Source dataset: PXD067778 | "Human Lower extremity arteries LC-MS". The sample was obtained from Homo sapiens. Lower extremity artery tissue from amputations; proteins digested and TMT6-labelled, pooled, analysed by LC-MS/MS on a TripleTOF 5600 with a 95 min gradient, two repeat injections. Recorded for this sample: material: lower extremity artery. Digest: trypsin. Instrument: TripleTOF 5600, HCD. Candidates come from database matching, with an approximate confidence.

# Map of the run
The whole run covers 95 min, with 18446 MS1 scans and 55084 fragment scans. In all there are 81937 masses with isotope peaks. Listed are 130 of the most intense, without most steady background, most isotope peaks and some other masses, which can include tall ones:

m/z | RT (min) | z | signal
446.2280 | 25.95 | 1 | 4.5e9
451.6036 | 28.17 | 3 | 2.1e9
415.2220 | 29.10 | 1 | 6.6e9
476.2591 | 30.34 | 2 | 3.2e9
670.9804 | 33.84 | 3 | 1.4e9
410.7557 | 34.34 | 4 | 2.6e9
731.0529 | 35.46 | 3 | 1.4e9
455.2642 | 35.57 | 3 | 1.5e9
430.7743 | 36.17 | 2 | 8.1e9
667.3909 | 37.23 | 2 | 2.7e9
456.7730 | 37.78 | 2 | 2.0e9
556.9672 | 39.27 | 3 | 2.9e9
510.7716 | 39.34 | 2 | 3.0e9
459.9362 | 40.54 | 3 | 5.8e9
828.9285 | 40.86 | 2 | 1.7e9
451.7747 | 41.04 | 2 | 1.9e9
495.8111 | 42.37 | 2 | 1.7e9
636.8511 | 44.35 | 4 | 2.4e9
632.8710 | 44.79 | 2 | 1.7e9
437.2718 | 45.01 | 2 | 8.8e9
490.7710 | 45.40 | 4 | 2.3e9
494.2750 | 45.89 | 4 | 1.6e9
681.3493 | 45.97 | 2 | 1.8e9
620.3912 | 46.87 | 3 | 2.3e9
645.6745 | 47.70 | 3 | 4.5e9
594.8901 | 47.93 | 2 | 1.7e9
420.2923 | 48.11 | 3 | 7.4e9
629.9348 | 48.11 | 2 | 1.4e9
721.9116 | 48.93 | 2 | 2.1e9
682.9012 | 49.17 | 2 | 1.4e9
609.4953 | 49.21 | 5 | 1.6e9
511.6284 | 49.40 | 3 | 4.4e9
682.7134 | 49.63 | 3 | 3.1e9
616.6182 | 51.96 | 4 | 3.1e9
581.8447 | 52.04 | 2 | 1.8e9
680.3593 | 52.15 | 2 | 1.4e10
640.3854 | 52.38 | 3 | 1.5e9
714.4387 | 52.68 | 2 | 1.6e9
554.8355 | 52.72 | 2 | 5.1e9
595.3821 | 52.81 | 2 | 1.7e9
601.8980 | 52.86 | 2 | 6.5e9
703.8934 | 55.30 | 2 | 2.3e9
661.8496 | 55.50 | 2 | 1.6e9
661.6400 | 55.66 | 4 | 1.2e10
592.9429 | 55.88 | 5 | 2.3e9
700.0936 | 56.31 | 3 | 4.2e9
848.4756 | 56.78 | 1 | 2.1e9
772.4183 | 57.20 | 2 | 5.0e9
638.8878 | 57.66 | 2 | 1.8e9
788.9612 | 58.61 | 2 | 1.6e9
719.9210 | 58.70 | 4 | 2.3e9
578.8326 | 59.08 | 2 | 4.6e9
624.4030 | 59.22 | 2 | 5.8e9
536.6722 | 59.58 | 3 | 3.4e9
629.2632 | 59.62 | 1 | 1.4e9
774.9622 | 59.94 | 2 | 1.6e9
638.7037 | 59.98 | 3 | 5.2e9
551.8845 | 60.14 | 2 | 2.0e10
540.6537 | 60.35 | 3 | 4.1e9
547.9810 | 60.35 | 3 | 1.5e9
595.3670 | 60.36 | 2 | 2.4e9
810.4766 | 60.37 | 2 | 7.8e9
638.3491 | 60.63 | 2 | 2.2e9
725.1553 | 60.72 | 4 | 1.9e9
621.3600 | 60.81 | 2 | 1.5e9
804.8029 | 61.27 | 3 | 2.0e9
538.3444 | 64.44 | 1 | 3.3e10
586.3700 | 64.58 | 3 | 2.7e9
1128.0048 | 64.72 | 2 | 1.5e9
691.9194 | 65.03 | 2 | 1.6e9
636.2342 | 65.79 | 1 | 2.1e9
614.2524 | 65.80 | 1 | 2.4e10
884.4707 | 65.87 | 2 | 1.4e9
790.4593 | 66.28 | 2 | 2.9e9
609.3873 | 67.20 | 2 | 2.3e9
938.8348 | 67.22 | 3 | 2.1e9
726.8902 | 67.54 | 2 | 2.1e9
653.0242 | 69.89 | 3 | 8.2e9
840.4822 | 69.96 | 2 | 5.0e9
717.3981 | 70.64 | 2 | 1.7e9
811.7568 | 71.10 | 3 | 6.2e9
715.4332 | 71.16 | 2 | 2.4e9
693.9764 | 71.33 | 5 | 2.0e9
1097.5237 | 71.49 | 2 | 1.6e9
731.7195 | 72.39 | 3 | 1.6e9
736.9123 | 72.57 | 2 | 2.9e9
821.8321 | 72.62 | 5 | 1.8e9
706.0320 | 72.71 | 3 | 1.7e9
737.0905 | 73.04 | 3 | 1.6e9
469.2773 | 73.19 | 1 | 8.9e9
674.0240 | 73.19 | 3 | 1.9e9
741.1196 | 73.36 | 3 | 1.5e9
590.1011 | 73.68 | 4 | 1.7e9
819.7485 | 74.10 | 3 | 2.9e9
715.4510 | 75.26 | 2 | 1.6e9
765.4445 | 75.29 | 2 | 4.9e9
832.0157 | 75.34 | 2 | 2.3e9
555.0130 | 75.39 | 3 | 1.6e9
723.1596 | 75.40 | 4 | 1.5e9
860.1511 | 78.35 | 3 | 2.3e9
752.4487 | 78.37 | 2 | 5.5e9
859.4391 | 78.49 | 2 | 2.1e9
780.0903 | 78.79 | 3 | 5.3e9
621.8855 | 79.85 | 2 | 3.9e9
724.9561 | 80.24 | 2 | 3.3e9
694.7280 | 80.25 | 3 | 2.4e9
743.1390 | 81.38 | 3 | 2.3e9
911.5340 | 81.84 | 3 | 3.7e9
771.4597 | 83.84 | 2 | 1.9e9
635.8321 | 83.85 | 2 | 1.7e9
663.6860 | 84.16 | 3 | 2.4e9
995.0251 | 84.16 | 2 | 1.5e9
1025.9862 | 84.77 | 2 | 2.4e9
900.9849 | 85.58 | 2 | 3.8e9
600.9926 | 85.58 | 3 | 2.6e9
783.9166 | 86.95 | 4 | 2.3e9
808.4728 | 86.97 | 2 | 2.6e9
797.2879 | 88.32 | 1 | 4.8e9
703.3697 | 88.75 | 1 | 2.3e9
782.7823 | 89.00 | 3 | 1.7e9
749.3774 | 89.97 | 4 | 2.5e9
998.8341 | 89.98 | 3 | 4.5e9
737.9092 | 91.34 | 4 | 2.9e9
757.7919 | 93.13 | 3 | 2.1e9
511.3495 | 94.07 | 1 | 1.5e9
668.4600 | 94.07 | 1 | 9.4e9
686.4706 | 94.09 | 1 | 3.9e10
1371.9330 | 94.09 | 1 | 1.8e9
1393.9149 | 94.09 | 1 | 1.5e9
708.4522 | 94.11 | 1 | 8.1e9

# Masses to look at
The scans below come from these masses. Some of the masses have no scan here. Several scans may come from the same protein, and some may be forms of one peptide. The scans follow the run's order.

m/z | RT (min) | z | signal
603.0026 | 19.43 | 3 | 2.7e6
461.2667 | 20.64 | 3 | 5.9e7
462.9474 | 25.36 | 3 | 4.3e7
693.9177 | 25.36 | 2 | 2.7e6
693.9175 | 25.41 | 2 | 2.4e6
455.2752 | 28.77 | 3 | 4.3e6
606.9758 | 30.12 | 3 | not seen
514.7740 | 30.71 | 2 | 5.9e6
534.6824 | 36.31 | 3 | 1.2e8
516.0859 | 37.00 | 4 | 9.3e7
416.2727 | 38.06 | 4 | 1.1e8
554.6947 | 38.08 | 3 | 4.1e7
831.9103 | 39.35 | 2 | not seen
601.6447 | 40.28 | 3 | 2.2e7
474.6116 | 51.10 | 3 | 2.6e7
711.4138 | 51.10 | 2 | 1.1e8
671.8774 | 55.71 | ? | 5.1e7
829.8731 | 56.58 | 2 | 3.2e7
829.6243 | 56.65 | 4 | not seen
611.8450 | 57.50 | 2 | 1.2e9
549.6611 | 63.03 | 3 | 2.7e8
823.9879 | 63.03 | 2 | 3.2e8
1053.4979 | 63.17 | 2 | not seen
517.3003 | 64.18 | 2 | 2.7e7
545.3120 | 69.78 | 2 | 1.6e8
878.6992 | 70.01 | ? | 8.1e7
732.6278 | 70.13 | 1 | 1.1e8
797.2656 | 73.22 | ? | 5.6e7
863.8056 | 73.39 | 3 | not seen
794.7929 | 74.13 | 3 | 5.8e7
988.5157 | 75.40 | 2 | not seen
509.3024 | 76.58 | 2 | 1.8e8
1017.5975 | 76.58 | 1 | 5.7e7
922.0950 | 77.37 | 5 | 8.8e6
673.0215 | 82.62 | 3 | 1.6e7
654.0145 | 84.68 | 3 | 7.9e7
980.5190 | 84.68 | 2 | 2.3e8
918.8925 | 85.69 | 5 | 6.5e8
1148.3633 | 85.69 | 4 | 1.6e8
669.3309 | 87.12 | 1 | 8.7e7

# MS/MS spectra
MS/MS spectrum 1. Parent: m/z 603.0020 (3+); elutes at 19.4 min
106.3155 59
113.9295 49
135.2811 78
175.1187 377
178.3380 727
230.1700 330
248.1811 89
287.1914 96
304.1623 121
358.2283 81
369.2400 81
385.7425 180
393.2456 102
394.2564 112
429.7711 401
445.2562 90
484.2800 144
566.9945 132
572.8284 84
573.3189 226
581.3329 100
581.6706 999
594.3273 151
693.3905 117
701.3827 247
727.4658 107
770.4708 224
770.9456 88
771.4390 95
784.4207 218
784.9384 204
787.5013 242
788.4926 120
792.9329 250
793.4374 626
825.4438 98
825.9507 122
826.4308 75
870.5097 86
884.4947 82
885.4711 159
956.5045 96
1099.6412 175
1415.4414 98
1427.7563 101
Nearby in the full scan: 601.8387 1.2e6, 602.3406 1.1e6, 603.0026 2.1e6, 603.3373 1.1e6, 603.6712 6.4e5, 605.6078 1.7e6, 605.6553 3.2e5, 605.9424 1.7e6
Best candidate: (+229.16)-GASQAGM(+15.99)TAPGTK(+229.16)R
Reliability: 99%
From: Calponin-1 (CNN1, P51911)
Annotated peaks:
581.6706  precursor-CH4SO^3+
429.7711  y6^2+
175.1187  y1
230.1700  intact tag
701.3827  b6
787.5013  y5
573.3189  b4
770.4708  y5-NH3
385.7425  y5-NH3^2+
1099.6412  y9-CH4SO
394.2564  y5^2+
956.5045  b9-CH4SO
287.1914  b1
445.2562  b3
358.2283  b2

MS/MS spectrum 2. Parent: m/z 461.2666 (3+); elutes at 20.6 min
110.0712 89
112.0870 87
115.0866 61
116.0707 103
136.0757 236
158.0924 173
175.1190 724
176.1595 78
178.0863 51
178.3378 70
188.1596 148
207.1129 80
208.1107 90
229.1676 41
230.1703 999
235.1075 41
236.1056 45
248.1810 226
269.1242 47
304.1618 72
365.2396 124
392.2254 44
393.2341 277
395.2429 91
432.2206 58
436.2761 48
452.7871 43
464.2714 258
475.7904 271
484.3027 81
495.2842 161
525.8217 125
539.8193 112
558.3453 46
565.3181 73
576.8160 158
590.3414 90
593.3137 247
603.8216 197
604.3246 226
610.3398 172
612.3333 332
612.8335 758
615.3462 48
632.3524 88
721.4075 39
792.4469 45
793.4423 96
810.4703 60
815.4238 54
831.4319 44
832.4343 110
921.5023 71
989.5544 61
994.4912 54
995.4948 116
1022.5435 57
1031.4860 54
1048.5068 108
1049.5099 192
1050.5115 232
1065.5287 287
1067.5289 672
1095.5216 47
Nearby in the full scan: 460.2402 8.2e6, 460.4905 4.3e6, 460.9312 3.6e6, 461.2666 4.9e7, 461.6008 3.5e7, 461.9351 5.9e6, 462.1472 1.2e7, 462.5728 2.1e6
Best candidate: (+229.16)-YAEK(+229.16)QER
Reliability: 99%
From: Calponin-1 (CNN1, P51911)
Annotated peaks:
230.1703  intact tag
175.1190  y1
393.2341  b1
475.7904  b4^2+
464.2714  b2
593.3137  b3
136.0757  imm. Y
158.0924  y1-NH3
495.2842  y6^2+
365.2396  a1
539.8193  b5^2+
395.2429  y4^2+
112.0870  imm. R-NH3
565.3181  a3
304.1618  y2
989.5544  y6
432.2206  y3
436.2761  a2
558.3453  AEK(+229.16) internal

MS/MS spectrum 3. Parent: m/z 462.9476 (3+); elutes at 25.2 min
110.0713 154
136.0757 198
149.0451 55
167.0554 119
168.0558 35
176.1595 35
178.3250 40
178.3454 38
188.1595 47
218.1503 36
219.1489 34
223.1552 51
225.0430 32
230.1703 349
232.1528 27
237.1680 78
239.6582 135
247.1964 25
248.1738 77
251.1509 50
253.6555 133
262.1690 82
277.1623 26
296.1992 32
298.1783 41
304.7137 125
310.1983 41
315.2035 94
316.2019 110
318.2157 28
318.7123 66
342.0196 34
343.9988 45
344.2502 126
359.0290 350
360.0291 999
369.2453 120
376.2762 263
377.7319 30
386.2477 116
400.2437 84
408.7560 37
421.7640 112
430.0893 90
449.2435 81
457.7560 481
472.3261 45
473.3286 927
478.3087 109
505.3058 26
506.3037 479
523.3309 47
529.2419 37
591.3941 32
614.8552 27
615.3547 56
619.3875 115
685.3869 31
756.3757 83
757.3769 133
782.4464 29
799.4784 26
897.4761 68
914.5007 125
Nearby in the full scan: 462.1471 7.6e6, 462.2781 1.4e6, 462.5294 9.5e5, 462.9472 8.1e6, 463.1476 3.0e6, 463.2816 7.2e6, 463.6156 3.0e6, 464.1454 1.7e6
Best candidate: (+229.16)-RHLYDPK(+229.16)
Reliability: 98%
From: Calponin-1 (CNN1, P51911) (or a close relative)
Annotated peaks:
473.3286  y2
457.7560  b5^2+
506.3037  b2-NH3
230.1703  intact tag
376.2762  y1
136.0757  imm. Y
110.0713  imm. H
253.6555  b2-NH3^2+
914.5007  b5
619.3875  b3-NH3
400.2437  b4^2+
262.1690  b2^2+
449.2435  b5-NH3^2+
237.1680  y2^2+
897.4761  b5-NH3
318.7123  b3^2+
223.1552  HL-CO internal
251.1509  HL internal
523.3309  b2
310.1983  b3-NH3^2+
529.2419  HLYD internal
782.4464  b4-NH3
799.4784  b4

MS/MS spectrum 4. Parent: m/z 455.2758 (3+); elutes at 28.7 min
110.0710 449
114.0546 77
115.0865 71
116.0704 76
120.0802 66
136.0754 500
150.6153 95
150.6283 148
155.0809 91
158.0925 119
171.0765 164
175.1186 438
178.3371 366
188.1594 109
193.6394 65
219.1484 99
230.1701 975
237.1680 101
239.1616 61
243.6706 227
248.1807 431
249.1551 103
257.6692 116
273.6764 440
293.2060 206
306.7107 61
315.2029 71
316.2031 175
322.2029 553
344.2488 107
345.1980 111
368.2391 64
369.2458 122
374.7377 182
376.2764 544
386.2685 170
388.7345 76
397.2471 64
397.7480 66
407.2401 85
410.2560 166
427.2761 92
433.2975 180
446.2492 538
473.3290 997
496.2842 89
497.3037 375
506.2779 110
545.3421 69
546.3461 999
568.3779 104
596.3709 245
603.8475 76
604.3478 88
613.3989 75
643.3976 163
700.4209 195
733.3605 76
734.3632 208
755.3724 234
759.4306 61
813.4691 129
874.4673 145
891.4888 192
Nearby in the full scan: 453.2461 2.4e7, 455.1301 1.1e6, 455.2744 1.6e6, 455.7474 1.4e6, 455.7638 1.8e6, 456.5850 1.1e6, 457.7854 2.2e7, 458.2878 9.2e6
Best candidate: (+229.16)-RQVYDPK(+229.16)
Reliability: 98%
From: Calponin-1 (CNN1, P51911) (or a close relative)
Annotated peaks:
473.3290  y2
230.1701  intact tag
376.2764  y1
446.2492  b5^2+
136.0754  imm. Y
497.3037  b2-NH3
596.3709  b3-NH3
891.4888  b5
386.2685  b1
874.4673  b5-NH3
257.6692  b2^2+
249.1551  b2-NH3^2+
237.1680  y2^2+
388.7345  b4^2+
613.3989  b3
193.6394  b1^2+
759.4306  b4-NH3

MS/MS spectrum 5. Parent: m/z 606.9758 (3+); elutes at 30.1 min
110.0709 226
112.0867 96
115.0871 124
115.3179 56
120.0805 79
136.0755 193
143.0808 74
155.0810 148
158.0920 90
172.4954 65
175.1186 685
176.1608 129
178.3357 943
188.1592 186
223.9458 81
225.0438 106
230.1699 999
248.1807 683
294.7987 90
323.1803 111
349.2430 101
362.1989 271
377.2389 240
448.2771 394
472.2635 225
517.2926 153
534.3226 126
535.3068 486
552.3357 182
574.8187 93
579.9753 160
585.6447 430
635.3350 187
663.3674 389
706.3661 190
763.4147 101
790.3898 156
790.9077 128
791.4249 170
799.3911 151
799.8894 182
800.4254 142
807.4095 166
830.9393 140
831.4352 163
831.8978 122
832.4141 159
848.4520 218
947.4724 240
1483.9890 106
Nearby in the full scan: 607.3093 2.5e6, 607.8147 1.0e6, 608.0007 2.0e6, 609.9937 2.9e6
Best candidate: (+229.16)-FASQQGM(+15.99)TAYGTRR
Reliability: 99%
From: Calponin-1 (CNN1, P51911)
Annotated peaks:
230.1699  intact tag
175.1186  y1
535.3068  b3
585.6447  precursor-CH4SO^3+
448.2771  b2
663.3674  b4
362.1989  y6^2+
377.2389  b1
472.2635  y4-NH3
848.4520  b6
136.0755  imm. Y
706.3661  y6-NH3
791.4249  b5
807.4095  y7-NH3
517.2926  b3-H2O
349.2430  a1
112.0867  imm. R-NH3
158.0920  y1-NH3
120.0805  imm. F

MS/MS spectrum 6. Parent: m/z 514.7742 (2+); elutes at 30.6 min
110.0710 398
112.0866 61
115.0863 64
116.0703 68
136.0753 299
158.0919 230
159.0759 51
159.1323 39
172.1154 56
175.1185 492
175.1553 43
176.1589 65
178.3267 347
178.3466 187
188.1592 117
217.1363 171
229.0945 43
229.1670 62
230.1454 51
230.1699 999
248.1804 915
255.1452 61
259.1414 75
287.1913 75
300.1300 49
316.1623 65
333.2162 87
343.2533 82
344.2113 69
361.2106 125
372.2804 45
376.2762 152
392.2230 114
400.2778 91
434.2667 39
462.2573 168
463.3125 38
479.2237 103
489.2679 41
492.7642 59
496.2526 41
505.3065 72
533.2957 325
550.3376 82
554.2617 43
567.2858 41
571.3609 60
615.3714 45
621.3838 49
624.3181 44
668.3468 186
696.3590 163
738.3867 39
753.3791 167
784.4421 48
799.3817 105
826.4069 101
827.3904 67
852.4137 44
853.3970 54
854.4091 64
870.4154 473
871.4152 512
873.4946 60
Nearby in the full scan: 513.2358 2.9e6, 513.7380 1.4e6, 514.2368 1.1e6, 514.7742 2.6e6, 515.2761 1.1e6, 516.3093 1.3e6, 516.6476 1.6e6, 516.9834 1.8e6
Best candidate: (+229.16)-MTAYGTR
Reliability: 99%
From: Calponin-1 (CNN1, P51911) (or a close relative)
Annotated peaks:
230.1699  intact tag
175.1185  y1
533.2957  b3
136.0753  imm. Y
158.0919  y1-NH3
462.2573  b2
753.3791  b5
696.3590  b4
361.2106  b1
479.2237  y4-NH3
333.2162  a1
259.1414  y2-NH3
505.3065  a3
316.1623  y3-NH3
112.0866  imm. R-NH3
567.2858  y5
496.2526  y4
434.2667  a2

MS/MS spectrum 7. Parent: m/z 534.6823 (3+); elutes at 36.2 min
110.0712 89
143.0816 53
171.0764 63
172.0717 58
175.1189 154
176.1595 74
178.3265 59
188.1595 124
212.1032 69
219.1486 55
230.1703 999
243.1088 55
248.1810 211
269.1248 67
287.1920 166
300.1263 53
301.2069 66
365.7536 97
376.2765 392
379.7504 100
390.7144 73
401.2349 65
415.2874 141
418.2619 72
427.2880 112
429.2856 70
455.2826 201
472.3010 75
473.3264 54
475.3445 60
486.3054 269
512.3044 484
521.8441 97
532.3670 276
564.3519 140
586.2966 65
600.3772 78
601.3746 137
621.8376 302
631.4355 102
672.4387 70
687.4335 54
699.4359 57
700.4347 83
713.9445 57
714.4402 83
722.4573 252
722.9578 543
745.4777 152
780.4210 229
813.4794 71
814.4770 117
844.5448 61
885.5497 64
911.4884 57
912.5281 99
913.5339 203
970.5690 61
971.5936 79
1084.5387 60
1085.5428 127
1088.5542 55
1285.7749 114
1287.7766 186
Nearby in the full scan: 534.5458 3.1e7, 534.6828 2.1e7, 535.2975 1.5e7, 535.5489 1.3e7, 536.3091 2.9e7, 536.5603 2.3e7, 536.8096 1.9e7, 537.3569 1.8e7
Best candidate: (+229.16)-GNK(+229.16)VNVGVK(+229.16)
Reliability: 99%
From: Calponin-1 (CNN1, P51911)
Annotated peaks:
230.1703  intact tag
376.2765  y1
532.3670  y3
486.3054  b5^2+
287.1920  b1
745.4777  y5
564.3519  b7^2+
631.4355  y4
379.7504  b3^2+
429.2856  b4^2+
401.2349  b2
844.5448  y6
475.3445  y2

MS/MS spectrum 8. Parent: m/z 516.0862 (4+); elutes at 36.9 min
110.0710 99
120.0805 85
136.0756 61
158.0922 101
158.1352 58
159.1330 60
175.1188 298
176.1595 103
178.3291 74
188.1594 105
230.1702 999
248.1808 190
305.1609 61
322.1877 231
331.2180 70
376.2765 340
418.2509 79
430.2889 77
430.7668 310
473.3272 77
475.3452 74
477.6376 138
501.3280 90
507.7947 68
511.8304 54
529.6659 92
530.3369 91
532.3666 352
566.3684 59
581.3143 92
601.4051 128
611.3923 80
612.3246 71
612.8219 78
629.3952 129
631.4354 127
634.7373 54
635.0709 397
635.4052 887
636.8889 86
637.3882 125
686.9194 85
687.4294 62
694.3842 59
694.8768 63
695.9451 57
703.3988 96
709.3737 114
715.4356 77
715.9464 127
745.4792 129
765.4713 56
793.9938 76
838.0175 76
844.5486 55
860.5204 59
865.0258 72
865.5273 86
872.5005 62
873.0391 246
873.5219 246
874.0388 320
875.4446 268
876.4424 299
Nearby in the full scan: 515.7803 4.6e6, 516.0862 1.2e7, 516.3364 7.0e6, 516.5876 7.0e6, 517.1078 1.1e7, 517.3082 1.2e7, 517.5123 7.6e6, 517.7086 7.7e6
Compared with scan 7, the neutral mass is about 459.29 Da heavier. Shared peaks include scan 7's y1, y2, y3, y4, y5 and y6. Shifted by that mass, divided by the ion's charge: scan 7's b2 to 860.5204 (b4 here), b5^2+ to 715.9464 (b7^2+ here), b7^2+ to 793.9938 (b9^2+ here).
Best candidate: (+229.16)-TK(+229.16)GN(+0.98)K(+229.16)VNVGVK(+229.16)
Reliability: 99%
From: Calponin-1 (CNN1, P51911)
Annotated peaks:
230.1702  intact tag
532.3666  y3
376.2765  y1
430.7668  b4^2+
477.6376  b7^3+
745.4792  y5
601.4051  y7^2+
631.4354  y4
715.9464  b7^2+
529.6659  b9^3+
793.9938  b9^2+
475.3452  y2
331.2180  b1
687.4294  y9^2+
860.5204  b4
844.5486  y6
511.8304  precursor-NH3^4+

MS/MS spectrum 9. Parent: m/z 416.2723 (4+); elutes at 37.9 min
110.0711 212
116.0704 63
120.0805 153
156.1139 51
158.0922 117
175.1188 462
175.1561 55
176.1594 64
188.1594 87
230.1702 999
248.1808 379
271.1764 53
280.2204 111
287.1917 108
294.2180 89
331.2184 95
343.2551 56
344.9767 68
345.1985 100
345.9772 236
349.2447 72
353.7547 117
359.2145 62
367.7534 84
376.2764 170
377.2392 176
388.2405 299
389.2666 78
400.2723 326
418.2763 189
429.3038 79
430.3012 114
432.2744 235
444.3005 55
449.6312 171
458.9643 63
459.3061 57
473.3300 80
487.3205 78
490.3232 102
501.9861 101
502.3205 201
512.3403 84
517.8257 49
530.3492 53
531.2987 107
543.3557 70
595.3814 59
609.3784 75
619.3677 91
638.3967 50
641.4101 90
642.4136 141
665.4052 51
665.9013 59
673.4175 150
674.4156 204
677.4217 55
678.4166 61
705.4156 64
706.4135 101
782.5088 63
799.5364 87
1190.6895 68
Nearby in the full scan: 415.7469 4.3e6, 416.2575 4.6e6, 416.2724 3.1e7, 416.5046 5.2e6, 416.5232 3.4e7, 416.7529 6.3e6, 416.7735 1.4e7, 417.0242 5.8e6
Best candidate: (+229.16)-K(+229.16)FEPGK(+229.16)LR
Reliability: 99%
From: Calponin-1 (CNN1, P51911)
Annotated peaks:
230.1702  intact tag
175.1188  y1
400.2723  y5^2+
432.2744  b3^2+
120.0805  imm. F
158.0922  y1-NH3
294.2180  b1^2+
799.5364  y5
512.3403  PGK(+229.16) internal
367.7534  b2^2+
458.9643  b6^3+
782.5088  y5-NH3
271.1764  y2-NH3

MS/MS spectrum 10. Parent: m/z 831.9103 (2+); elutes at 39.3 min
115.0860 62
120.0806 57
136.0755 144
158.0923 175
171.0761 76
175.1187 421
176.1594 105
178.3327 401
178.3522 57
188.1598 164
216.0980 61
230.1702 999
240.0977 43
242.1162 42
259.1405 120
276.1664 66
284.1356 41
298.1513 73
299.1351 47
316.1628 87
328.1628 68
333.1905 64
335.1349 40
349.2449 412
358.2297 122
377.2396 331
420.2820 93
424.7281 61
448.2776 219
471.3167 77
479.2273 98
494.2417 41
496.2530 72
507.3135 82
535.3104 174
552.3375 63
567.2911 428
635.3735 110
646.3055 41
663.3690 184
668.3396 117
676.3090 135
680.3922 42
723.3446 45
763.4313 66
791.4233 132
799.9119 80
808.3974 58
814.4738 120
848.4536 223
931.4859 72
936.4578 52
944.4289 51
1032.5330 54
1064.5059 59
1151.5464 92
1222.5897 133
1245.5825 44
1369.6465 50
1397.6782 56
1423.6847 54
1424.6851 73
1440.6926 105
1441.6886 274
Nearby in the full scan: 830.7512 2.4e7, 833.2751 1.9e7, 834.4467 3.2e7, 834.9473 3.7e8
Against scan 5, the neutral mass is about 156.10 Da lighter. The peaks in common include scan 5's b1, b2, b3, b4, b5, b6 and y1.
Best candidate: (+229.16)-FASQQGM(+15.99)TAYGTR
Reliability: 99%
From: Calponin-1 (CNN1, P51911)
Annotated peaks:
230.1702  intact tag
567.2911  y5
175.1187  y1
349.2449  a1
377.2396  b1
848.4536  b6
448.2776  b2
663.3690  b4
158.0923  y1-NH3
535.3104  b3
136.0755  imm. Y
1222.5897  y12-CH4SO
791.4233  b5
259.1405  y2-NH3
668.3396  y6
635.3735  a4
479.2273  y4-NH3
420.2820  a2
1151.5464  y11-CH4SO
316.1628  y3-NH3
507.3135  a3
799.9119  precursor-CH4SO^2+
931.4859  b7-CH4SO
496.2530  y4
276.1664  y2
763.4313  a5
333.1905  y3
216.0980  SQ internal
808.3974  y8-CH4SO
120.0806  imm. F
1032.5330  b8-CH4SO
936.4578  y9-CH4SO
1369.6465  b11-H2O

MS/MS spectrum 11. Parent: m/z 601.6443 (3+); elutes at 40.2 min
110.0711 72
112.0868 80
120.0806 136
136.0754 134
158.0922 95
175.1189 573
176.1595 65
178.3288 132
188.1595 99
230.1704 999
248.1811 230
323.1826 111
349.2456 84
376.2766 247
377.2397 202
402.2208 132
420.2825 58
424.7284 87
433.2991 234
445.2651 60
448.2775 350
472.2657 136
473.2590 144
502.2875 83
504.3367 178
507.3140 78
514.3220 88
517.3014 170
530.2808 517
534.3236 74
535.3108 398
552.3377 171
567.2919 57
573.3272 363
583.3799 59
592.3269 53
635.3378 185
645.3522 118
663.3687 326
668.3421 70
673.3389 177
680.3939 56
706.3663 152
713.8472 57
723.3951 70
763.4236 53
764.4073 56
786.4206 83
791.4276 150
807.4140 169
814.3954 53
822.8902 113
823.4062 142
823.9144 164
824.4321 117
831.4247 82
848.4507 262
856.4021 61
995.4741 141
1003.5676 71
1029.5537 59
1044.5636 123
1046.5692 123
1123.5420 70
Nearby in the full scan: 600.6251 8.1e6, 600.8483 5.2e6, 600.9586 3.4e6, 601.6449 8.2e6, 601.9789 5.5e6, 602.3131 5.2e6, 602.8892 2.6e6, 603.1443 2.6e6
Relative to scan 5, this peptide measures about 15.99 Da lighter. Recurring here: that scan's b1, b2, b3, b4, b5, b6 and y1.
Best candidate: (+229.16)-FASQQGMTAYGTRR
Reliability: 99%
From: Calponin-1 (CNN1, P51911)
Annotated peaks:
230.1704  intact tag
175.1189  y1
535.3108  b3
448.2775  b2
663.3687  b4
848.4507  b6
377.2397  b1
517.3014  b3-H2O
807.4140  y7-NH3
706.3663  y6-NH3
791.4276  b5
995.4741  y9-NH3
120.0806  imm. F
472.2657  y4-NH3
136.0754  imm. Y
645.3522  b4-H2O
824.4321  y7
158.0922  y1-NH3
349.2456  a1
831.4247  b6-NH3
112.0868  imm. R-NH3
507.3140  a3
723.3951  y6
1123.5420  y10-NH3
420.2825  a2
713.8472  y13^2+

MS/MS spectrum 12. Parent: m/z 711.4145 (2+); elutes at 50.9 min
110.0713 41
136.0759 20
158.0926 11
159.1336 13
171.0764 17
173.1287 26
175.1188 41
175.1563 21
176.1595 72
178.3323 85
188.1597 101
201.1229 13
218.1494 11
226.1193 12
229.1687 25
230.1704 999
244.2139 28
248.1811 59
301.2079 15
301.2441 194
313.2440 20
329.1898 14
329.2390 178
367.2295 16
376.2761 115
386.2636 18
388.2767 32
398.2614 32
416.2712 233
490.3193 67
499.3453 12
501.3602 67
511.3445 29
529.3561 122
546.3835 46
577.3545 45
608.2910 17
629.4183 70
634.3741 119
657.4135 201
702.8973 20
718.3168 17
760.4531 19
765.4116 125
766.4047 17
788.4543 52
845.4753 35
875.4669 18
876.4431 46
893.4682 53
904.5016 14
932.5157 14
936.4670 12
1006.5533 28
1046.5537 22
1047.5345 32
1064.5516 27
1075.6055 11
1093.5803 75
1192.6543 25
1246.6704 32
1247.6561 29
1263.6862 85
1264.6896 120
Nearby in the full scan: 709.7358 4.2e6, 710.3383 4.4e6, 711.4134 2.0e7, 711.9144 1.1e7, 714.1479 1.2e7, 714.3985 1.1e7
Best candidate: (+229.16)-VSLQMGSNK(+229.16)
Reliability: 99%
From: Calponin-1 (CNN1, P51911)
Annotated peaks:
230.1704  intact tag
416.2712  b2
657.4135  b4
301.2441  a1
329.2390  b1
765.4116  y5
529.3561  b3
634.3741  y4
376.2761  y1
1093.5803  y8
629.4183  a4
501.3602  a3
490.3193  y2
893.4682  y6
788.4543  b5
876.4431  y6-NH3
577.3545  y3
845.4753  b6
388.2767  a2
398.2614  b2-H2O
511.3445  b3-H2O
1006.5533  y7
173.1287  SL-CO internal
1046.5537  b8
702.8973  precursor-NH3^2+
875.4669  y6-H2O
932.5157  b7
201.1229  SL internal

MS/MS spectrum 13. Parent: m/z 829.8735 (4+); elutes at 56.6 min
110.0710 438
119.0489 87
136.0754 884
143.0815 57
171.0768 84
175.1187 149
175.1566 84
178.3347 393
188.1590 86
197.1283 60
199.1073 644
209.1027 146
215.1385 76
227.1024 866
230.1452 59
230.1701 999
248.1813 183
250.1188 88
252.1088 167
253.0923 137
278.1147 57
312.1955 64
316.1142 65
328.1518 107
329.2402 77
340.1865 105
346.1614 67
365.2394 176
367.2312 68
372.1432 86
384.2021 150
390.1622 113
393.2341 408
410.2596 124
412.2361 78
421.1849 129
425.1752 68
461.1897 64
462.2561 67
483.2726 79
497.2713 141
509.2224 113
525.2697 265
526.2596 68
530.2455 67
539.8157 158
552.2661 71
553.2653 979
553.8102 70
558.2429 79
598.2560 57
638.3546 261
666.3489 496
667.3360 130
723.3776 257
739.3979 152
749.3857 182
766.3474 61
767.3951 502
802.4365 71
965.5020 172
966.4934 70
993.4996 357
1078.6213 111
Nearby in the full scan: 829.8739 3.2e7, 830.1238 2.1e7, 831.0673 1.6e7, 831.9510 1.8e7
Best candidate: (+229.16)-YC(+57.02)LTPEYPELGEPAHNHHAHN(+0.98)YYNSA selected as M+2
Reliability: 20%
Next best: (+229.16)-YC(+57.02)LTPEYPELGEPAHN(+0.98)HHAHNYYNSA selected as M+2 (confidence 20%); (+229.16)-YC(+57.02)LTPEYPELGEPAHNHHAHNYYN(+0.98)SA selected as M+2 (confidence 15%)
From: Calponin-1 (CNN1, P51911), if the peptide is right
Annotated peaks (best match):
230.1701  intact tag
553.2653  b2
136.0754  imm. Y
767.3951  b4
666.3489  b3
110.0710  imm. H
393.2341  b1
993.4996  b6
525.2697  a2
638.3546  a3
749.3857  b4-H2O
365.2394  a1
965.5020  a6
739.3979  a4
328.1518  TPE internal
340.1865  PEL internal
346.1614  HHA internal
461.1897  HAHN(+0.98) internal

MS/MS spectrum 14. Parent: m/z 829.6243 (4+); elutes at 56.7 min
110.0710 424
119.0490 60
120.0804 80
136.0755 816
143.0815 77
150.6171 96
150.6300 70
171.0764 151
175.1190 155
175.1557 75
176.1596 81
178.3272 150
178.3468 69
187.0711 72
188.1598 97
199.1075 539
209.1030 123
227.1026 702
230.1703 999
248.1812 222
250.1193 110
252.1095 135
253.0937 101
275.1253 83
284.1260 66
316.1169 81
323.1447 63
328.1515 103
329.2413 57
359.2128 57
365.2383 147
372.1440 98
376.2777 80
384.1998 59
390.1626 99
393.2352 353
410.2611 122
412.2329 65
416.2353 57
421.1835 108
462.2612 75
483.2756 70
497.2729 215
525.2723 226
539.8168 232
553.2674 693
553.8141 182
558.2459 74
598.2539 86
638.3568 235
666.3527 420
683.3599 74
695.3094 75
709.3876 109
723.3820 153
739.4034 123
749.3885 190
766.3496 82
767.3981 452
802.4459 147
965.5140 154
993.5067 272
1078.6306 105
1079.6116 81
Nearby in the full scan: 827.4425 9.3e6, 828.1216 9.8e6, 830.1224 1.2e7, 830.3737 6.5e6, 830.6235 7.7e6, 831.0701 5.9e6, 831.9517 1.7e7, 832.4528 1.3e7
Best candidate: (+229.16)-YC(+57.02)LTPEYPELGEPAHN(+0.98)HHAHNYYNSA selected as M+1
Reliability: 20%
Next best: (+229.16)-YC(+57.02)LTPEYPELGEPAHNHHAHN(+0.98)YYNSA selected as M+1 (confidence 20%); (+229.16)-YC(+57.02)LTPEYPELGEPAHNHHAHNYYN(+0.98)SA selected as M+1 (confidence 15%)
From: Calponin-1 (CNN1, P51911), if the peptide is right
Annotated peaks (best match):
230.1703  intact tag
136.0755  imm. Y
553.2674  b2
767.3981  b4
110.0710  imm. H
666.3527  b3
393.2352  b1
993.5067  b6
638.3568  a3
525.2723  a2
749.3885  b4-H2O
365.2383  a1
739.4034  a4
421.1835  PAHN(+0.98) internal
328.1515  TPE internal
598.2539  y10-H2O^2+
695.3094  PAHN(+0.98)HH internal
558.2459  PAHN(+0.98)H internal
284.1260  GEP internal

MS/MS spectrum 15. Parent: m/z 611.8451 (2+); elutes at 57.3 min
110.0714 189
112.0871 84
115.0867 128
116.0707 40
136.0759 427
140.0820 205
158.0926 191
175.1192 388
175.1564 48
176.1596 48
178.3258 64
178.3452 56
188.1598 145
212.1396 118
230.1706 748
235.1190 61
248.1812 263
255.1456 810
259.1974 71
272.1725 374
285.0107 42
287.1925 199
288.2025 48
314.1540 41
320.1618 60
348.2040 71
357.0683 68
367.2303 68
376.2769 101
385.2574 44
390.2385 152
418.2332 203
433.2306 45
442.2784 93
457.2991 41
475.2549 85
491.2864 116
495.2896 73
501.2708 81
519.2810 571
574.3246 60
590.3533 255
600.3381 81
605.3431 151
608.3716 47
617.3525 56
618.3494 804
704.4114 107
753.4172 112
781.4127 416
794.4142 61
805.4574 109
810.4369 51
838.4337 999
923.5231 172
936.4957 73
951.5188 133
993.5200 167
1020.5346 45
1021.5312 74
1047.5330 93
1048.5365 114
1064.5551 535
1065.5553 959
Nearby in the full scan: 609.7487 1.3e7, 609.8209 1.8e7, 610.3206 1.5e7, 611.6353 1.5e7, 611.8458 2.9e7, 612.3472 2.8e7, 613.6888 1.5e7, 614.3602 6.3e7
Best candidate: (+229.16)-GMTVYGLPR
Reliability: 99%
From: Calponin-1 (CNN1, P51911)
Annotated peaks:
838.4337  b6
255.1456  y2-NH3
618.3494  b4
230.1706  intact tag
519.2810  b3
136.0759  imm. Y
781.4127  b5
175.1192  y1
272.1725  y2
590.3533  a4
418.2332  b2
287.1925  b1
158.0926  y1-NH3
923.5231  a7
390.2385  a2
605.3431  y5
951.5188  b7
491.2864  a3
753.4172  a5
805.4574  y7
704.4114  y6
442.2784  y4
112.0871  imm. R-NH3
501.2708  b3-H2O
600.3381  b4-H2O
936.4957  y8
259.1974  a1
320.1618  VYG internal
810.4369  a6
385.2574  y3

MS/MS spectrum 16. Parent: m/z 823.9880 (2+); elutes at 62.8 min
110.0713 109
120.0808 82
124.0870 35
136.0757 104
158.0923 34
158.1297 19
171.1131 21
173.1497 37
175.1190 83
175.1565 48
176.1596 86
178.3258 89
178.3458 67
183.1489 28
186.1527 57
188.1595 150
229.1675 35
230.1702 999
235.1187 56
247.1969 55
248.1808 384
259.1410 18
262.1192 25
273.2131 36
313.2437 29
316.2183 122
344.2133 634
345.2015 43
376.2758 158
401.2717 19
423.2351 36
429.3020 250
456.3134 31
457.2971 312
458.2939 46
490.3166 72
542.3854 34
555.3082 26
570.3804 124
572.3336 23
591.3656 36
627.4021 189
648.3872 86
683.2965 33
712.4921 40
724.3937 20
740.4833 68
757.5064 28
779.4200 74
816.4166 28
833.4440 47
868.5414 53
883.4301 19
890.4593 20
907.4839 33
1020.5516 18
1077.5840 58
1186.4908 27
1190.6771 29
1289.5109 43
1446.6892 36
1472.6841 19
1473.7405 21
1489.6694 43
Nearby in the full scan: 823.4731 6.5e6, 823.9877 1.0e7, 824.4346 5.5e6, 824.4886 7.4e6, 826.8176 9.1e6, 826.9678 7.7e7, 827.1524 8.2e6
Best candidate: (+229.16)-NIIGLQMGTNK(+229.16)
Reliability: 99%
From: Calponin-1 (CNN1, P51911)
Annotated peaks:
230.1702  intact tag
344.2133  b1
457.2971  b2
429.3020  a2
627.4021  b4
376.2758  y1
570.3804  b3
316.2183  a1
648.3872  y4
779.4200  y5
490.3166  y2
740.4833  b5
1077.5840  y8
868.5414  b6
712.4921  a5
591.3656  y3
542.3854  a3
907.4839  y6
1190.6771  y9
171.1131  IG internal
890.4593  y6-NH3

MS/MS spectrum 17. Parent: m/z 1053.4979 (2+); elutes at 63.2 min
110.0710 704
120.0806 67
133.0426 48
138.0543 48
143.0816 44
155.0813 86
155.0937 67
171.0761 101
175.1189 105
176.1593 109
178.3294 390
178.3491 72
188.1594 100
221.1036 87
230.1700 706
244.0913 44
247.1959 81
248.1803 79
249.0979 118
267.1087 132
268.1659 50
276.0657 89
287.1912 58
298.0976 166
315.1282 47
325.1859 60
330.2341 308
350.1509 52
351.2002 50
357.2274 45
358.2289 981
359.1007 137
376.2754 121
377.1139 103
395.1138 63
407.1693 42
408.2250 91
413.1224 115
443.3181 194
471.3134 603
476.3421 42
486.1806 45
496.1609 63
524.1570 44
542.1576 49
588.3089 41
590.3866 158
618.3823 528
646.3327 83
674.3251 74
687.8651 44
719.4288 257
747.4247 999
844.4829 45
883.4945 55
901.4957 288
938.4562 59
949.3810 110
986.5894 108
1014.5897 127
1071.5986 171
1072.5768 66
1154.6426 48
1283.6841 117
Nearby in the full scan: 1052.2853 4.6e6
Best candidate: (+229.16)-QIFEPGLGM(+15.99)EHC(+57.02)DTLN
Reliability: 98%
From: Calponin-1 (CNN1, P51911)
Annotated peaks:
747.4247  b4
358.2289  b1
230.1700  intact tag
110.0710  imm. H
471.3134  b2
618.3823  b3
330.2341  a1
901.4957  b6
719.4288  a4
443.3181  a2
1071.5986  b8
298.0976  HC(+57.02) internal
590.3866  a3
359.1007  C(+57.02)DT-H2O internal
267.1087  EH internal
1014.5897  b7
249.0979  EH-H2O internal
1283.6841  b10-CH4SO
413.1224  HC(+57.02)D internal
986.5894  a7
377.1139  C(+57.02)DT internal
276.0657  C(+57.02)D internal
155.0813  PG internal
120.0806  imm. F
325.1859  PGLG internal
883.4945  b6-H2O
268.1659  PGL internal
1154.6426  b9-CH4SO
133.0426  imm. C(cam)
844.4829  b5

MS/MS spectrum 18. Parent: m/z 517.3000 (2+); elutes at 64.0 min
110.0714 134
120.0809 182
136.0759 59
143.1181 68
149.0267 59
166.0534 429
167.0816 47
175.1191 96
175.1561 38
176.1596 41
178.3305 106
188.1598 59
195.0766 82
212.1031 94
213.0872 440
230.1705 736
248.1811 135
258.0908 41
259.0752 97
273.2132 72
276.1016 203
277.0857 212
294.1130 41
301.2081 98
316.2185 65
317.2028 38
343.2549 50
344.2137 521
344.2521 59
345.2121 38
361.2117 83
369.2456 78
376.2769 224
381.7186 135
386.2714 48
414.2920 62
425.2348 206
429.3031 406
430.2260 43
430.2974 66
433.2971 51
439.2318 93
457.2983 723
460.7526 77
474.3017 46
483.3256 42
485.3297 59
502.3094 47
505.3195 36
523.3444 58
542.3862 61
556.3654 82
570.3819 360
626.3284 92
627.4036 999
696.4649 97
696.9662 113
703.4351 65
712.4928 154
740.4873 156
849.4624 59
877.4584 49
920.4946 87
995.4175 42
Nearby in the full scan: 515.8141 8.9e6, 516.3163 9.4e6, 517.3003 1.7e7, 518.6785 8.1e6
Relative to scan 16, the neutral mass is about 613.38 Da lighter. Recurring here: that scan's b1, b2, b3, b4 and b5. Shifted by that mass: scan 16's y6 to 294.1130 (y2 here).
Best candidate: (+229.16)-NIIGLQM(+15.99)
Reliability: 99%
From: Calponin-1 (CNN1, P51911)
Annotated peaks:
627.4036  b4
230.1705  intact tag
457.2983  b2
344.2137  b1
166.0534  y1
429.3031  a2
570.3819  b3
277.0857  y2-NH3
276.1016  y2-H2O
740.4873  b5
712.4928  a5
316.2185  a1
542.3862  a3
294.1130  y2

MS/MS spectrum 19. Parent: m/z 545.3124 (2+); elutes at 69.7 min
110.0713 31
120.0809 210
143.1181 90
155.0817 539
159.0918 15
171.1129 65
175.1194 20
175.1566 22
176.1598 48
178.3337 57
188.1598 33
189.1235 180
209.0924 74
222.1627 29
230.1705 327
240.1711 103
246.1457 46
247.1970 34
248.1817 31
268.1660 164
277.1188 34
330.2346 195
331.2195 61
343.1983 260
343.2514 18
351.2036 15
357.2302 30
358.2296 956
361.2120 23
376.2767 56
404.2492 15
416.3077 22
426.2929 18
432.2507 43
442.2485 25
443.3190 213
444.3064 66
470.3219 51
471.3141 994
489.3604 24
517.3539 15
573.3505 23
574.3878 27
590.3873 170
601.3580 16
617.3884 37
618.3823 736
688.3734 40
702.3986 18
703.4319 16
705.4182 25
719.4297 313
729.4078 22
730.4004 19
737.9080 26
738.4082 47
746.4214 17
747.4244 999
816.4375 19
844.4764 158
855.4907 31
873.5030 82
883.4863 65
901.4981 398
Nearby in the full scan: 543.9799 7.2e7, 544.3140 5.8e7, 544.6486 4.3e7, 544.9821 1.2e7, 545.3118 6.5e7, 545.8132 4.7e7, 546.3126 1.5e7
Against scan 17, the neutral mass is about 1016.37 Da lighter. Shared peaks include that scan's b1, b2, b3, b4, b5 and b6.
Best candidate: (+229.16)-QIFEPGLG
Reliability: 99%
From: Calponin-1 (CNN1, P51911)
Annotated peaks:
747.4244  b4
471.3141  b2
358.2296  b1
618.3823  b3
155.0817  PG internal
901.4981  b6
230.1705  intact tag
719.4297  a4
343.1983  y4
443.3190  a2
120.0809  imm. F
330.2346  a1
189.1235  y2
590.3873  a3
268.1660  PGL internal
844.4764  b5
873.5030  a6
883.4863  b6-H2O
171.1129  y2-H2O
246.1457  y3
277.1188  FE internal
729.4078  b4-H2O
730.4004  b4-NH3
601.3580  b3-NH3

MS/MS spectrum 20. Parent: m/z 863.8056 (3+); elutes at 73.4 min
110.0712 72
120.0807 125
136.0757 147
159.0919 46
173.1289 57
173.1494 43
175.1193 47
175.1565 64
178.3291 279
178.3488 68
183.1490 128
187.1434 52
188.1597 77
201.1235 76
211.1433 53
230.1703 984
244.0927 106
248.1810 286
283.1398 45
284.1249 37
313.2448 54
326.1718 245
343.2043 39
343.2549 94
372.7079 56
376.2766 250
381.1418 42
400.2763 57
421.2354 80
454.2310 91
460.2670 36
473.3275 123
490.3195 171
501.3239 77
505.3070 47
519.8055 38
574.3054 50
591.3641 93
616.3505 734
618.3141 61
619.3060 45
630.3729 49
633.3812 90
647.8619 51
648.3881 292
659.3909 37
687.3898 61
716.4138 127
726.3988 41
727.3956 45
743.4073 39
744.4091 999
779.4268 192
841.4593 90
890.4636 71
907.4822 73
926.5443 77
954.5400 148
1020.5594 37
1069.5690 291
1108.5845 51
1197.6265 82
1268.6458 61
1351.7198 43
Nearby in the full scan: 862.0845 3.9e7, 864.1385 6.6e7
Best candidate: (+229.16)-LGTDQPLDQATISLQMGTNK(+229.16)
Reliability: 99%
From: Calponin-1 (CNN1, P51911)
Annotated peaks:
744.4091  b5
230.1703  intact tag
616.3505  b4
648.3881  y4
1069.5690  b8
376.2766  y1
326.1718  PLD internal
779.4268  y5
490.3195  y2
954.5400  b7
183.1490  PL-CO internal
716.4138  a5
473.3275  a3
244.0927  DQ internal
343.2549  b1
591.3641  y3
454.2310  DQPL internal
841.4593  b6
1197.6265  b9
926.5443  a7
501.3239  b3
201.1235  IS internal
907.4822  y6
890.4636  y6-NH3
1268.6458  b10
400.2763  b2
173.1289  IS-CO internal
211.1433  PL internal
630.3729  y4-H2O
1351.7198  b11-H2O
726.3988  b5-H2O
1020.5594  y7

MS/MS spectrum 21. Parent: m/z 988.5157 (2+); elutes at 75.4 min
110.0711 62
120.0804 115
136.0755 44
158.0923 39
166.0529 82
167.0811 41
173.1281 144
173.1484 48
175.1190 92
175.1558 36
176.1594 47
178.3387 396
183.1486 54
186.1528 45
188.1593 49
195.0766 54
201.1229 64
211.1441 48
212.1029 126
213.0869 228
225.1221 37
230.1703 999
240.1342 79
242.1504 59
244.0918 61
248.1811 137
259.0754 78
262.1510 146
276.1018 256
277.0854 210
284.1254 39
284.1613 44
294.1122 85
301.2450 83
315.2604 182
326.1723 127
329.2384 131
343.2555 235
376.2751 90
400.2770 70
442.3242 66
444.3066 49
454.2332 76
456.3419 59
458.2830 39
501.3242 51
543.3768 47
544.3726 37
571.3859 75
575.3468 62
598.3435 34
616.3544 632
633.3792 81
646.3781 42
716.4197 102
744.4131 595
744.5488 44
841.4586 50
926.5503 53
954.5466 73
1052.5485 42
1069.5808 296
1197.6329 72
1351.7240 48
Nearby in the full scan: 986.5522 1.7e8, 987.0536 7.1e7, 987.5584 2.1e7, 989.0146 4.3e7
Relative to scan 20, this peptide measures about 613.38 Da lighter. Shared peaks include that scan's b2, b3, b4, b5, b6, b7, b8 and b9. Moved by the same mass: scan 20's y5 to 166.0529 (y1 here), y6 to 294.1122 (y2 here).
Best candidate: (+229.16)-LGTDQPLDQATISLQM(+15.99)
Reliability: 99%
From: Calponin-1 (CNN1, P51911)
Annotated peaks:
230.1703  intact tag
616.3544  b4
744.4131  b5
1069.5808  b8
276.1018  y2-H2O
343.2555  b1
277.0854  y2-NH3
315.2604  a1
326.1723  PLD internal
716.4197  a5
294.1122  y2
166.0529  y1
454.2332  DQPL internal
954.5466  b7
1197.6329  b9
400.2770  b2
926.5503  a7
501.3242  b3
841.4586  b6
1351.7240  b11-H2O
1052.5485  b8-NH3
598.3435  b4-H2O

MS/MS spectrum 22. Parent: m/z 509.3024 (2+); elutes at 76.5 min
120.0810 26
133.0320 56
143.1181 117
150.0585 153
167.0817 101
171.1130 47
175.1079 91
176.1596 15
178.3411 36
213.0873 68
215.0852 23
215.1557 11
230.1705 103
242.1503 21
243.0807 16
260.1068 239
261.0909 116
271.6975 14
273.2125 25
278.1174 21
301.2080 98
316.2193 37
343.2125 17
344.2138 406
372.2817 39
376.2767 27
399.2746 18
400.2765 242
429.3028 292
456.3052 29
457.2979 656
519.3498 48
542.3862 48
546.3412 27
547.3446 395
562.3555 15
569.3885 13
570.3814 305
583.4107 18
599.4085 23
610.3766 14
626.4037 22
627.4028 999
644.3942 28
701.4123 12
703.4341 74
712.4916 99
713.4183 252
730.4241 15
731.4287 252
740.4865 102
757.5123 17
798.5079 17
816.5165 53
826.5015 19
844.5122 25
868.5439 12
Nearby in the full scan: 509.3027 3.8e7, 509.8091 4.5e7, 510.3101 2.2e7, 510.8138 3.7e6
Against scan 18, this peptide measures about 16.00 Da lighter. The peaks in common include scan 18's b1, b2, b3, b4 and b5. Shifted by that mass: scan 18's y1 to 150.0585, y2 to 278.1174.
Best candidate: (+229.16)-NIIGLQM
Reliability: 99%
From: Calponin-1 (CNN1, P51911)
Annotated peaks:
627.4028  b4
457.2979  b2
344.2138  b1
570.3814  b3
429.3028  a2
260.1068  y2-H2O
150.0585  y1
143.1181  IG-CO internal
261.0909  y2-NH3
230.1705  intact tag
740.4865  b5
712.4916  a5
542.3862  a3
171.1130  IG internal
316.2193  a1
599.4085  a4
242.1503  LQ internal
278.1174  y2
610.3766  b4-NH3
868.5439  b6

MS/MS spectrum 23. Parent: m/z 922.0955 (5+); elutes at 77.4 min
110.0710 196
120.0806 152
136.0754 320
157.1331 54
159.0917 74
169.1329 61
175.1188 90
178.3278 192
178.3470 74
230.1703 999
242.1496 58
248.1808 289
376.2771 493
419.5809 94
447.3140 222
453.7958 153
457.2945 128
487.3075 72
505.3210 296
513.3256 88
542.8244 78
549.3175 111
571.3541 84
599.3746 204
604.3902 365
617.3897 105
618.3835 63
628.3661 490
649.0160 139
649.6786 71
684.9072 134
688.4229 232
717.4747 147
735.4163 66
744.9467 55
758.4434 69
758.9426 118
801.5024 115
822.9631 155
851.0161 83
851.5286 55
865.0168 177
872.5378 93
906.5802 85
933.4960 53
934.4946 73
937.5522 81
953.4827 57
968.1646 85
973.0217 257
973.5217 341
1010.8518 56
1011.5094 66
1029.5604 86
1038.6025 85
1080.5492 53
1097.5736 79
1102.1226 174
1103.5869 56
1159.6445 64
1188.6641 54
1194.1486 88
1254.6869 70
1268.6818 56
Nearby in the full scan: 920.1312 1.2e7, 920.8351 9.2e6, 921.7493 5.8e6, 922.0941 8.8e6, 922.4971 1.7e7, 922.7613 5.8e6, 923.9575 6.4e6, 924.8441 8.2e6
Best candidate: (+229.16)-YGVK(+229.16)PHDIFEANDLFENTNHTQVQSTLLALASM(+15.99)AK(+229.16)
Reliability: 90%
From: Calponin-1 (CNN1, P51911)
Annotated peaks:
230.1703  intact tag
376.2771  y1
628.3661  b7^2+
973.5217  b13^2+ M+1
136.0754  imm. Y
973.0217  b13^2+
688.4229  y5-CH4SO
447.3140  y2
110.0710  imm. H
822.9631  b10^2+
453.7958  b4^2+
120.0806  imm. F
649.0160  b13^3+
684.9072  b8^2+
758.9426  b9^2+ M+1
801.5024  y6-CH4SO
872.5378  y7-CH4SO
1029.5604  b14^2+
906.5802  b4
758.4434  b9^2+

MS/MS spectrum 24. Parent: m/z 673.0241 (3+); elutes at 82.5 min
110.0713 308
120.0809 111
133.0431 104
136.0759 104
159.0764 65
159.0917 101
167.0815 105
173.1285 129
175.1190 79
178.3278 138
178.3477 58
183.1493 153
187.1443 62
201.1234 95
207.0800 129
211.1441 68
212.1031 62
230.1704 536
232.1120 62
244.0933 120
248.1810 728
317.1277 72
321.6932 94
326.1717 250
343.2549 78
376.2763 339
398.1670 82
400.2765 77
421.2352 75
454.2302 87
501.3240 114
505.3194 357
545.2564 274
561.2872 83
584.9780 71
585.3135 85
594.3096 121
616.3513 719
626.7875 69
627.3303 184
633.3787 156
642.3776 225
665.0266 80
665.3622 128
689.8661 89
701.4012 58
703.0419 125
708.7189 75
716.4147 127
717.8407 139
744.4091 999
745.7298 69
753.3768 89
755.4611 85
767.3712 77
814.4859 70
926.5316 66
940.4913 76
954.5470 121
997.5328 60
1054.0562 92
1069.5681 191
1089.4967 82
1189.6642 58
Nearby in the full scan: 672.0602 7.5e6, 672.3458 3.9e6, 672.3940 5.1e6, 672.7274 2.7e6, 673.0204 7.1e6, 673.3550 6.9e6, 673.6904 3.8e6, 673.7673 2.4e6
Compared with scan 20, the neutral mass is about 572.34 Da lighter. Shared peaks include that scan's b1, b2, b3, b4, b5, b7 and b8. Shifted by that mass: that scan's y5 to 207.0800 (y2 here).
Best candidate: (+229.16)-LGTDQPLDQATISLQMG
Reliability: 99%
From: Calponin-1 (CNN1, P51911)
Annotated peaks:
744.4091  b5
616.3513  b4
230.1704  intact tag
326.1717  PLD internal
1069.5681  b8
207.0800  y2
716.4147  a5
954.5470  b7
501.3240  b3
454.2302  DQPL internal
343.2549  b1
400.2765  b2
317.1277  y3-H2O

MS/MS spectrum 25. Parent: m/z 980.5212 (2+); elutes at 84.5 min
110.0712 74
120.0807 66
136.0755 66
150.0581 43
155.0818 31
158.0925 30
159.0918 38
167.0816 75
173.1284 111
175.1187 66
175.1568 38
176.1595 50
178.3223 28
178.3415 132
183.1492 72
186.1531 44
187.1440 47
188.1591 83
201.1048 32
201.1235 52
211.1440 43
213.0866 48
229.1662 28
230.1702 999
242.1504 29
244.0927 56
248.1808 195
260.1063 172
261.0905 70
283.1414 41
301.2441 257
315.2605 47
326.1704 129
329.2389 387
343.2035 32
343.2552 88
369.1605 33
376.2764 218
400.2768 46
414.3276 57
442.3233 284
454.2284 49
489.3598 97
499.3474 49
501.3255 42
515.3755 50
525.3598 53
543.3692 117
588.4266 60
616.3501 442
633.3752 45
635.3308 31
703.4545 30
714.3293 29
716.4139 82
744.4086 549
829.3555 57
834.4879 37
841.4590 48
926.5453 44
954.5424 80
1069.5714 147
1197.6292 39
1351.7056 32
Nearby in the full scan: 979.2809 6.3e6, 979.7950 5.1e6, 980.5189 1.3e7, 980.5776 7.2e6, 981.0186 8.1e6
Compared with scan 21, this peptide measures about 15.99 Da lighter. The peaks in common include that scan's b2, b3, b4, b5, b6, b7, b8 and b9. Shifted by that mass: scan 21's y1 to 150.0581.
Best candidate: (+229.16)-LGTDQPLDQATISLQM
Reliability: 99%
From: Calponin-1 (CNN1, P51911)
Annotated peaks:
230.1702  intact tag
744.4086  b5
616.3501  b4
260.1063  y2-H2O
1069.5714  b8
326.1704  PLD internal
343.2552  b1
716.4139  a5
954.5424  b7
261.0905  y2-NH3
454.2284  DQPL internal
841.4590  b6
315.2605  a1
400.2768  b2
926.5453  a7
150.0581  y1
501.3255  b3
1197.6292  b9
1351.7056  b11-H2O

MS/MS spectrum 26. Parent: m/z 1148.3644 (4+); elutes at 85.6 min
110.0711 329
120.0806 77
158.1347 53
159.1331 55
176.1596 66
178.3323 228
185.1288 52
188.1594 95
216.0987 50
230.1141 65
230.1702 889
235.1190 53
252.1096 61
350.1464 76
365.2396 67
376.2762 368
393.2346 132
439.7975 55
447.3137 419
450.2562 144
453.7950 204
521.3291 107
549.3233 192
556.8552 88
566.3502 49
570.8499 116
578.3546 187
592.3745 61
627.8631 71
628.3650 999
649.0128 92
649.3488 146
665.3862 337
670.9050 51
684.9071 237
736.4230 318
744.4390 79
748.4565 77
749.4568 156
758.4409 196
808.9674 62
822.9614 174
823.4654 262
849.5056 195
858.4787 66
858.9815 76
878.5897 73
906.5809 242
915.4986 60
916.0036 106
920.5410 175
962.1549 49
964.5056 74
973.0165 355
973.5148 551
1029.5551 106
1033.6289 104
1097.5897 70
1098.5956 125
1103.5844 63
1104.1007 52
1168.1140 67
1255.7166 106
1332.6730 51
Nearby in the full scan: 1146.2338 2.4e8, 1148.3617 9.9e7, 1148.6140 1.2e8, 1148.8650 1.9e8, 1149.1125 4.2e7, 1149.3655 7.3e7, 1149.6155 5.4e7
Against scan 23, the neutral mass is about 16.01 Da lighter. The peaks in common include that scan's b8^2+, b9^2+, b10^2+, b13^2+, b13^3+, b14^2+, y1 and y2.
Best candidate: (+229.16)-YGVK(+229.16)PHDIFEANDLFENTNHTQVQSTLLALASMAK(+229.16)
Reliability: 99%
From: Calponin-1 (CNN1, P51911)
Annotated peaks:
628.3650  b7^2+
230.1702  intact tag
973.5148  b13^2+ M+1
447.3137  y2
376.2762  y1
973.0165  b13^2+
665.3862  y4
110.0711  imm. H
736.4230  y5
823.4654  b10^2+ M+1
906.5809  b4
684.9071  b8^2+
453.7950  b4^2+
758.4409  b9^2+
849.5056  y6
549.3233  b3
578.3546  y3
920.5410  y7
822.9614  b10^2+
649.3488  b13^3+ M+1
450.2562  b2
393.2346  b1
570.8499  b6^2+
521.3291  a3
1029.5551  b14^2+
916.0036  b12^2+ M+1
1255.7166  b7
1033.6289  y8
649.0128  b13^3+
120.0806  imm. F
350.1464  PHD internal
858.9815  b11^2+ M+1
964.5056  b13-NH3^2+
878.5897  a4
365.2396  a1
858.4787  b11^2+
230.1141  TQ internal
592.3745  K(+229.16)PH internal
252.1096  NH internal
915.4986  b12^2+
235.1190  PH internal
185.1288  LA internal
216.0987  NT internal

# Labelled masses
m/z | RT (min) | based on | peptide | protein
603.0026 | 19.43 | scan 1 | (+229.16)-GASQAGM(+15.99)TAPGTK(+229.16)R | CNN1
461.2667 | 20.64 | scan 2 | (+229.16)-YAEK(+229.16)QER | CNN1
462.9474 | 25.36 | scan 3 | (+229.16)-RHLYDPK(+229.16) | CNN1 (or a close relative)
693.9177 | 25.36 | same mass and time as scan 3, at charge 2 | (+229.16)-RHLYDPK(+229.16) | CNN1 (or a close relative)
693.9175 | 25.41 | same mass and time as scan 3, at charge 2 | (+229.16)-RHLYDPK(+229.16) | CNN1 (or a close relative)
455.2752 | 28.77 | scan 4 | (+229.16)-RQVYDPK(+229.16) | CNN1 (or a close relative)
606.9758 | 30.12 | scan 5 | (+229.16)-FASQQGM(+15.99)TAYGTRR | CNN1
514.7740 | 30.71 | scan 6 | (+229.16)-MTAYGTR | CNN1 (or a close relative)
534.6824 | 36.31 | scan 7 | (+229.16)-GNK(+229.16)VNVGVK(+229.16) | CNN1
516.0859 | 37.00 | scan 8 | (+229.16)-TK(+229.16)GN(+0.98)K(+229.16)VNVGVK(+229.16) | CNN1
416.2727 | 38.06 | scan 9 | (+229.16)-K(+229.16)FEPGK(+229.16)LR | CNN1
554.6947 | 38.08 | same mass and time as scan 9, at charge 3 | (+229.16)-K(+229.16)FEPGK(+229.16)LR | CNN1
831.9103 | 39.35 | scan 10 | (+229.16)-FASQQGM(+15.99)TAYGTR | CNN1
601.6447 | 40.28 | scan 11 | (+229.16)-FASQQGMTAYGTRR | CNN1
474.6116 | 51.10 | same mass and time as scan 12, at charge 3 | (+229.16)-VSLQMGSNK(+229.16) | CNN1
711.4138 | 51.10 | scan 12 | (+229.16)-VSLQMGSNK(+229.16) | CNN1
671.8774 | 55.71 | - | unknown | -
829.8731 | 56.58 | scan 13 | (+229.16)-YC(+57.02)LTPEYPELGEPAHNHHAHN(+0.98)YYNSA selected as M+2 (only a guess) | CNN1, if the peptide is right
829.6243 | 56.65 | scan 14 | (+229.16)-YC(+57.02)LTPEYPELGEPAHN(+0.98)HHAHNYYNSA selected as M+1 (only a guess) | CNN1, if the peptide is right
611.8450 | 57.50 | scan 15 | (+229.16)-GMTVYGLPR | CNN1
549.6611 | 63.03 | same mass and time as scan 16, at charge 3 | (+229.16)-NIIGLQMGTNK(+229.16) | CNN1
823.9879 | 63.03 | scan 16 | (+229.16)-NIIGLQMGTNK(+229.16) | CNN1
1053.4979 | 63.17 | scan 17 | (+229.16)-QIFEPGLGM(+15.99)EHC(+57.02)DTLN | CNN1
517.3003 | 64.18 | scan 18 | (+229.16)-NIIGLQM(+15.99) | CNN1
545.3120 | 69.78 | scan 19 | (+229.16)-QIFEPGLG | CNN1
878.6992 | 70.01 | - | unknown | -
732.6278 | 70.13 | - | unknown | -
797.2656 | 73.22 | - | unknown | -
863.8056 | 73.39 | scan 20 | (+229.16)-LGTDQPLDQATISLQMGTNK(+229.16) | CNN1
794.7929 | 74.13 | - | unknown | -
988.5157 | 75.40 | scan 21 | (+229.16)-LGTDQPLDQATISLQM(+15.99) | CNN1
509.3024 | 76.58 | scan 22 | (+229.16)-NIIGLQM | CNN1
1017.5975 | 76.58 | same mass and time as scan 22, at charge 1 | (+229.16)-NIIGLQM | CNN1
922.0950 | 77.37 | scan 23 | (+229.16)-YGVK(+229.16)PHDIFEANDLFENTNHTQVQSTLLALASM(+15.99)AK(+229.16) | CNN1
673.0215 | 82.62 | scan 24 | (+229.16)-LGTDQPLDQATISLQMG | CNN1
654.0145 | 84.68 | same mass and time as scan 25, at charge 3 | (+229.16)-LGTDQPLDQATISLQM | CNN1
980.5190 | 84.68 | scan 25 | (+229.16)-LGTDQPLDQATISLQM | CNN1
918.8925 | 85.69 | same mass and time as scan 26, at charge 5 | (+229.16)-YGVK(+229.16)PHDIFEANDLFENTNHTQVQSTLLALASMAK(+229.16) | CNN1
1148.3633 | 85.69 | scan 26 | (+229.16)-YGVK(+229.16)PHDIFEANDLFENTNHTQVQSTLLALASMAK(+229.16) | CNN1
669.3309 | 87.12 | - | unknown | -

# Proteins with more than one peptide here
- Scans 1, 2, 3, 4, 5, 6, 7, 8, 9, 10, 11, 12, 15, 16, 17, 18, 19, 20, 21, 22, 23, 24, 25 and 26: 20 peptides of Calponin-1 (CNN1, P51911). These scans cover residues 98-158, 162-251 and 257-271 of its 297 residues. 3 of the peptides could also come from a close relative. Scans 13 and 14 may belong here too.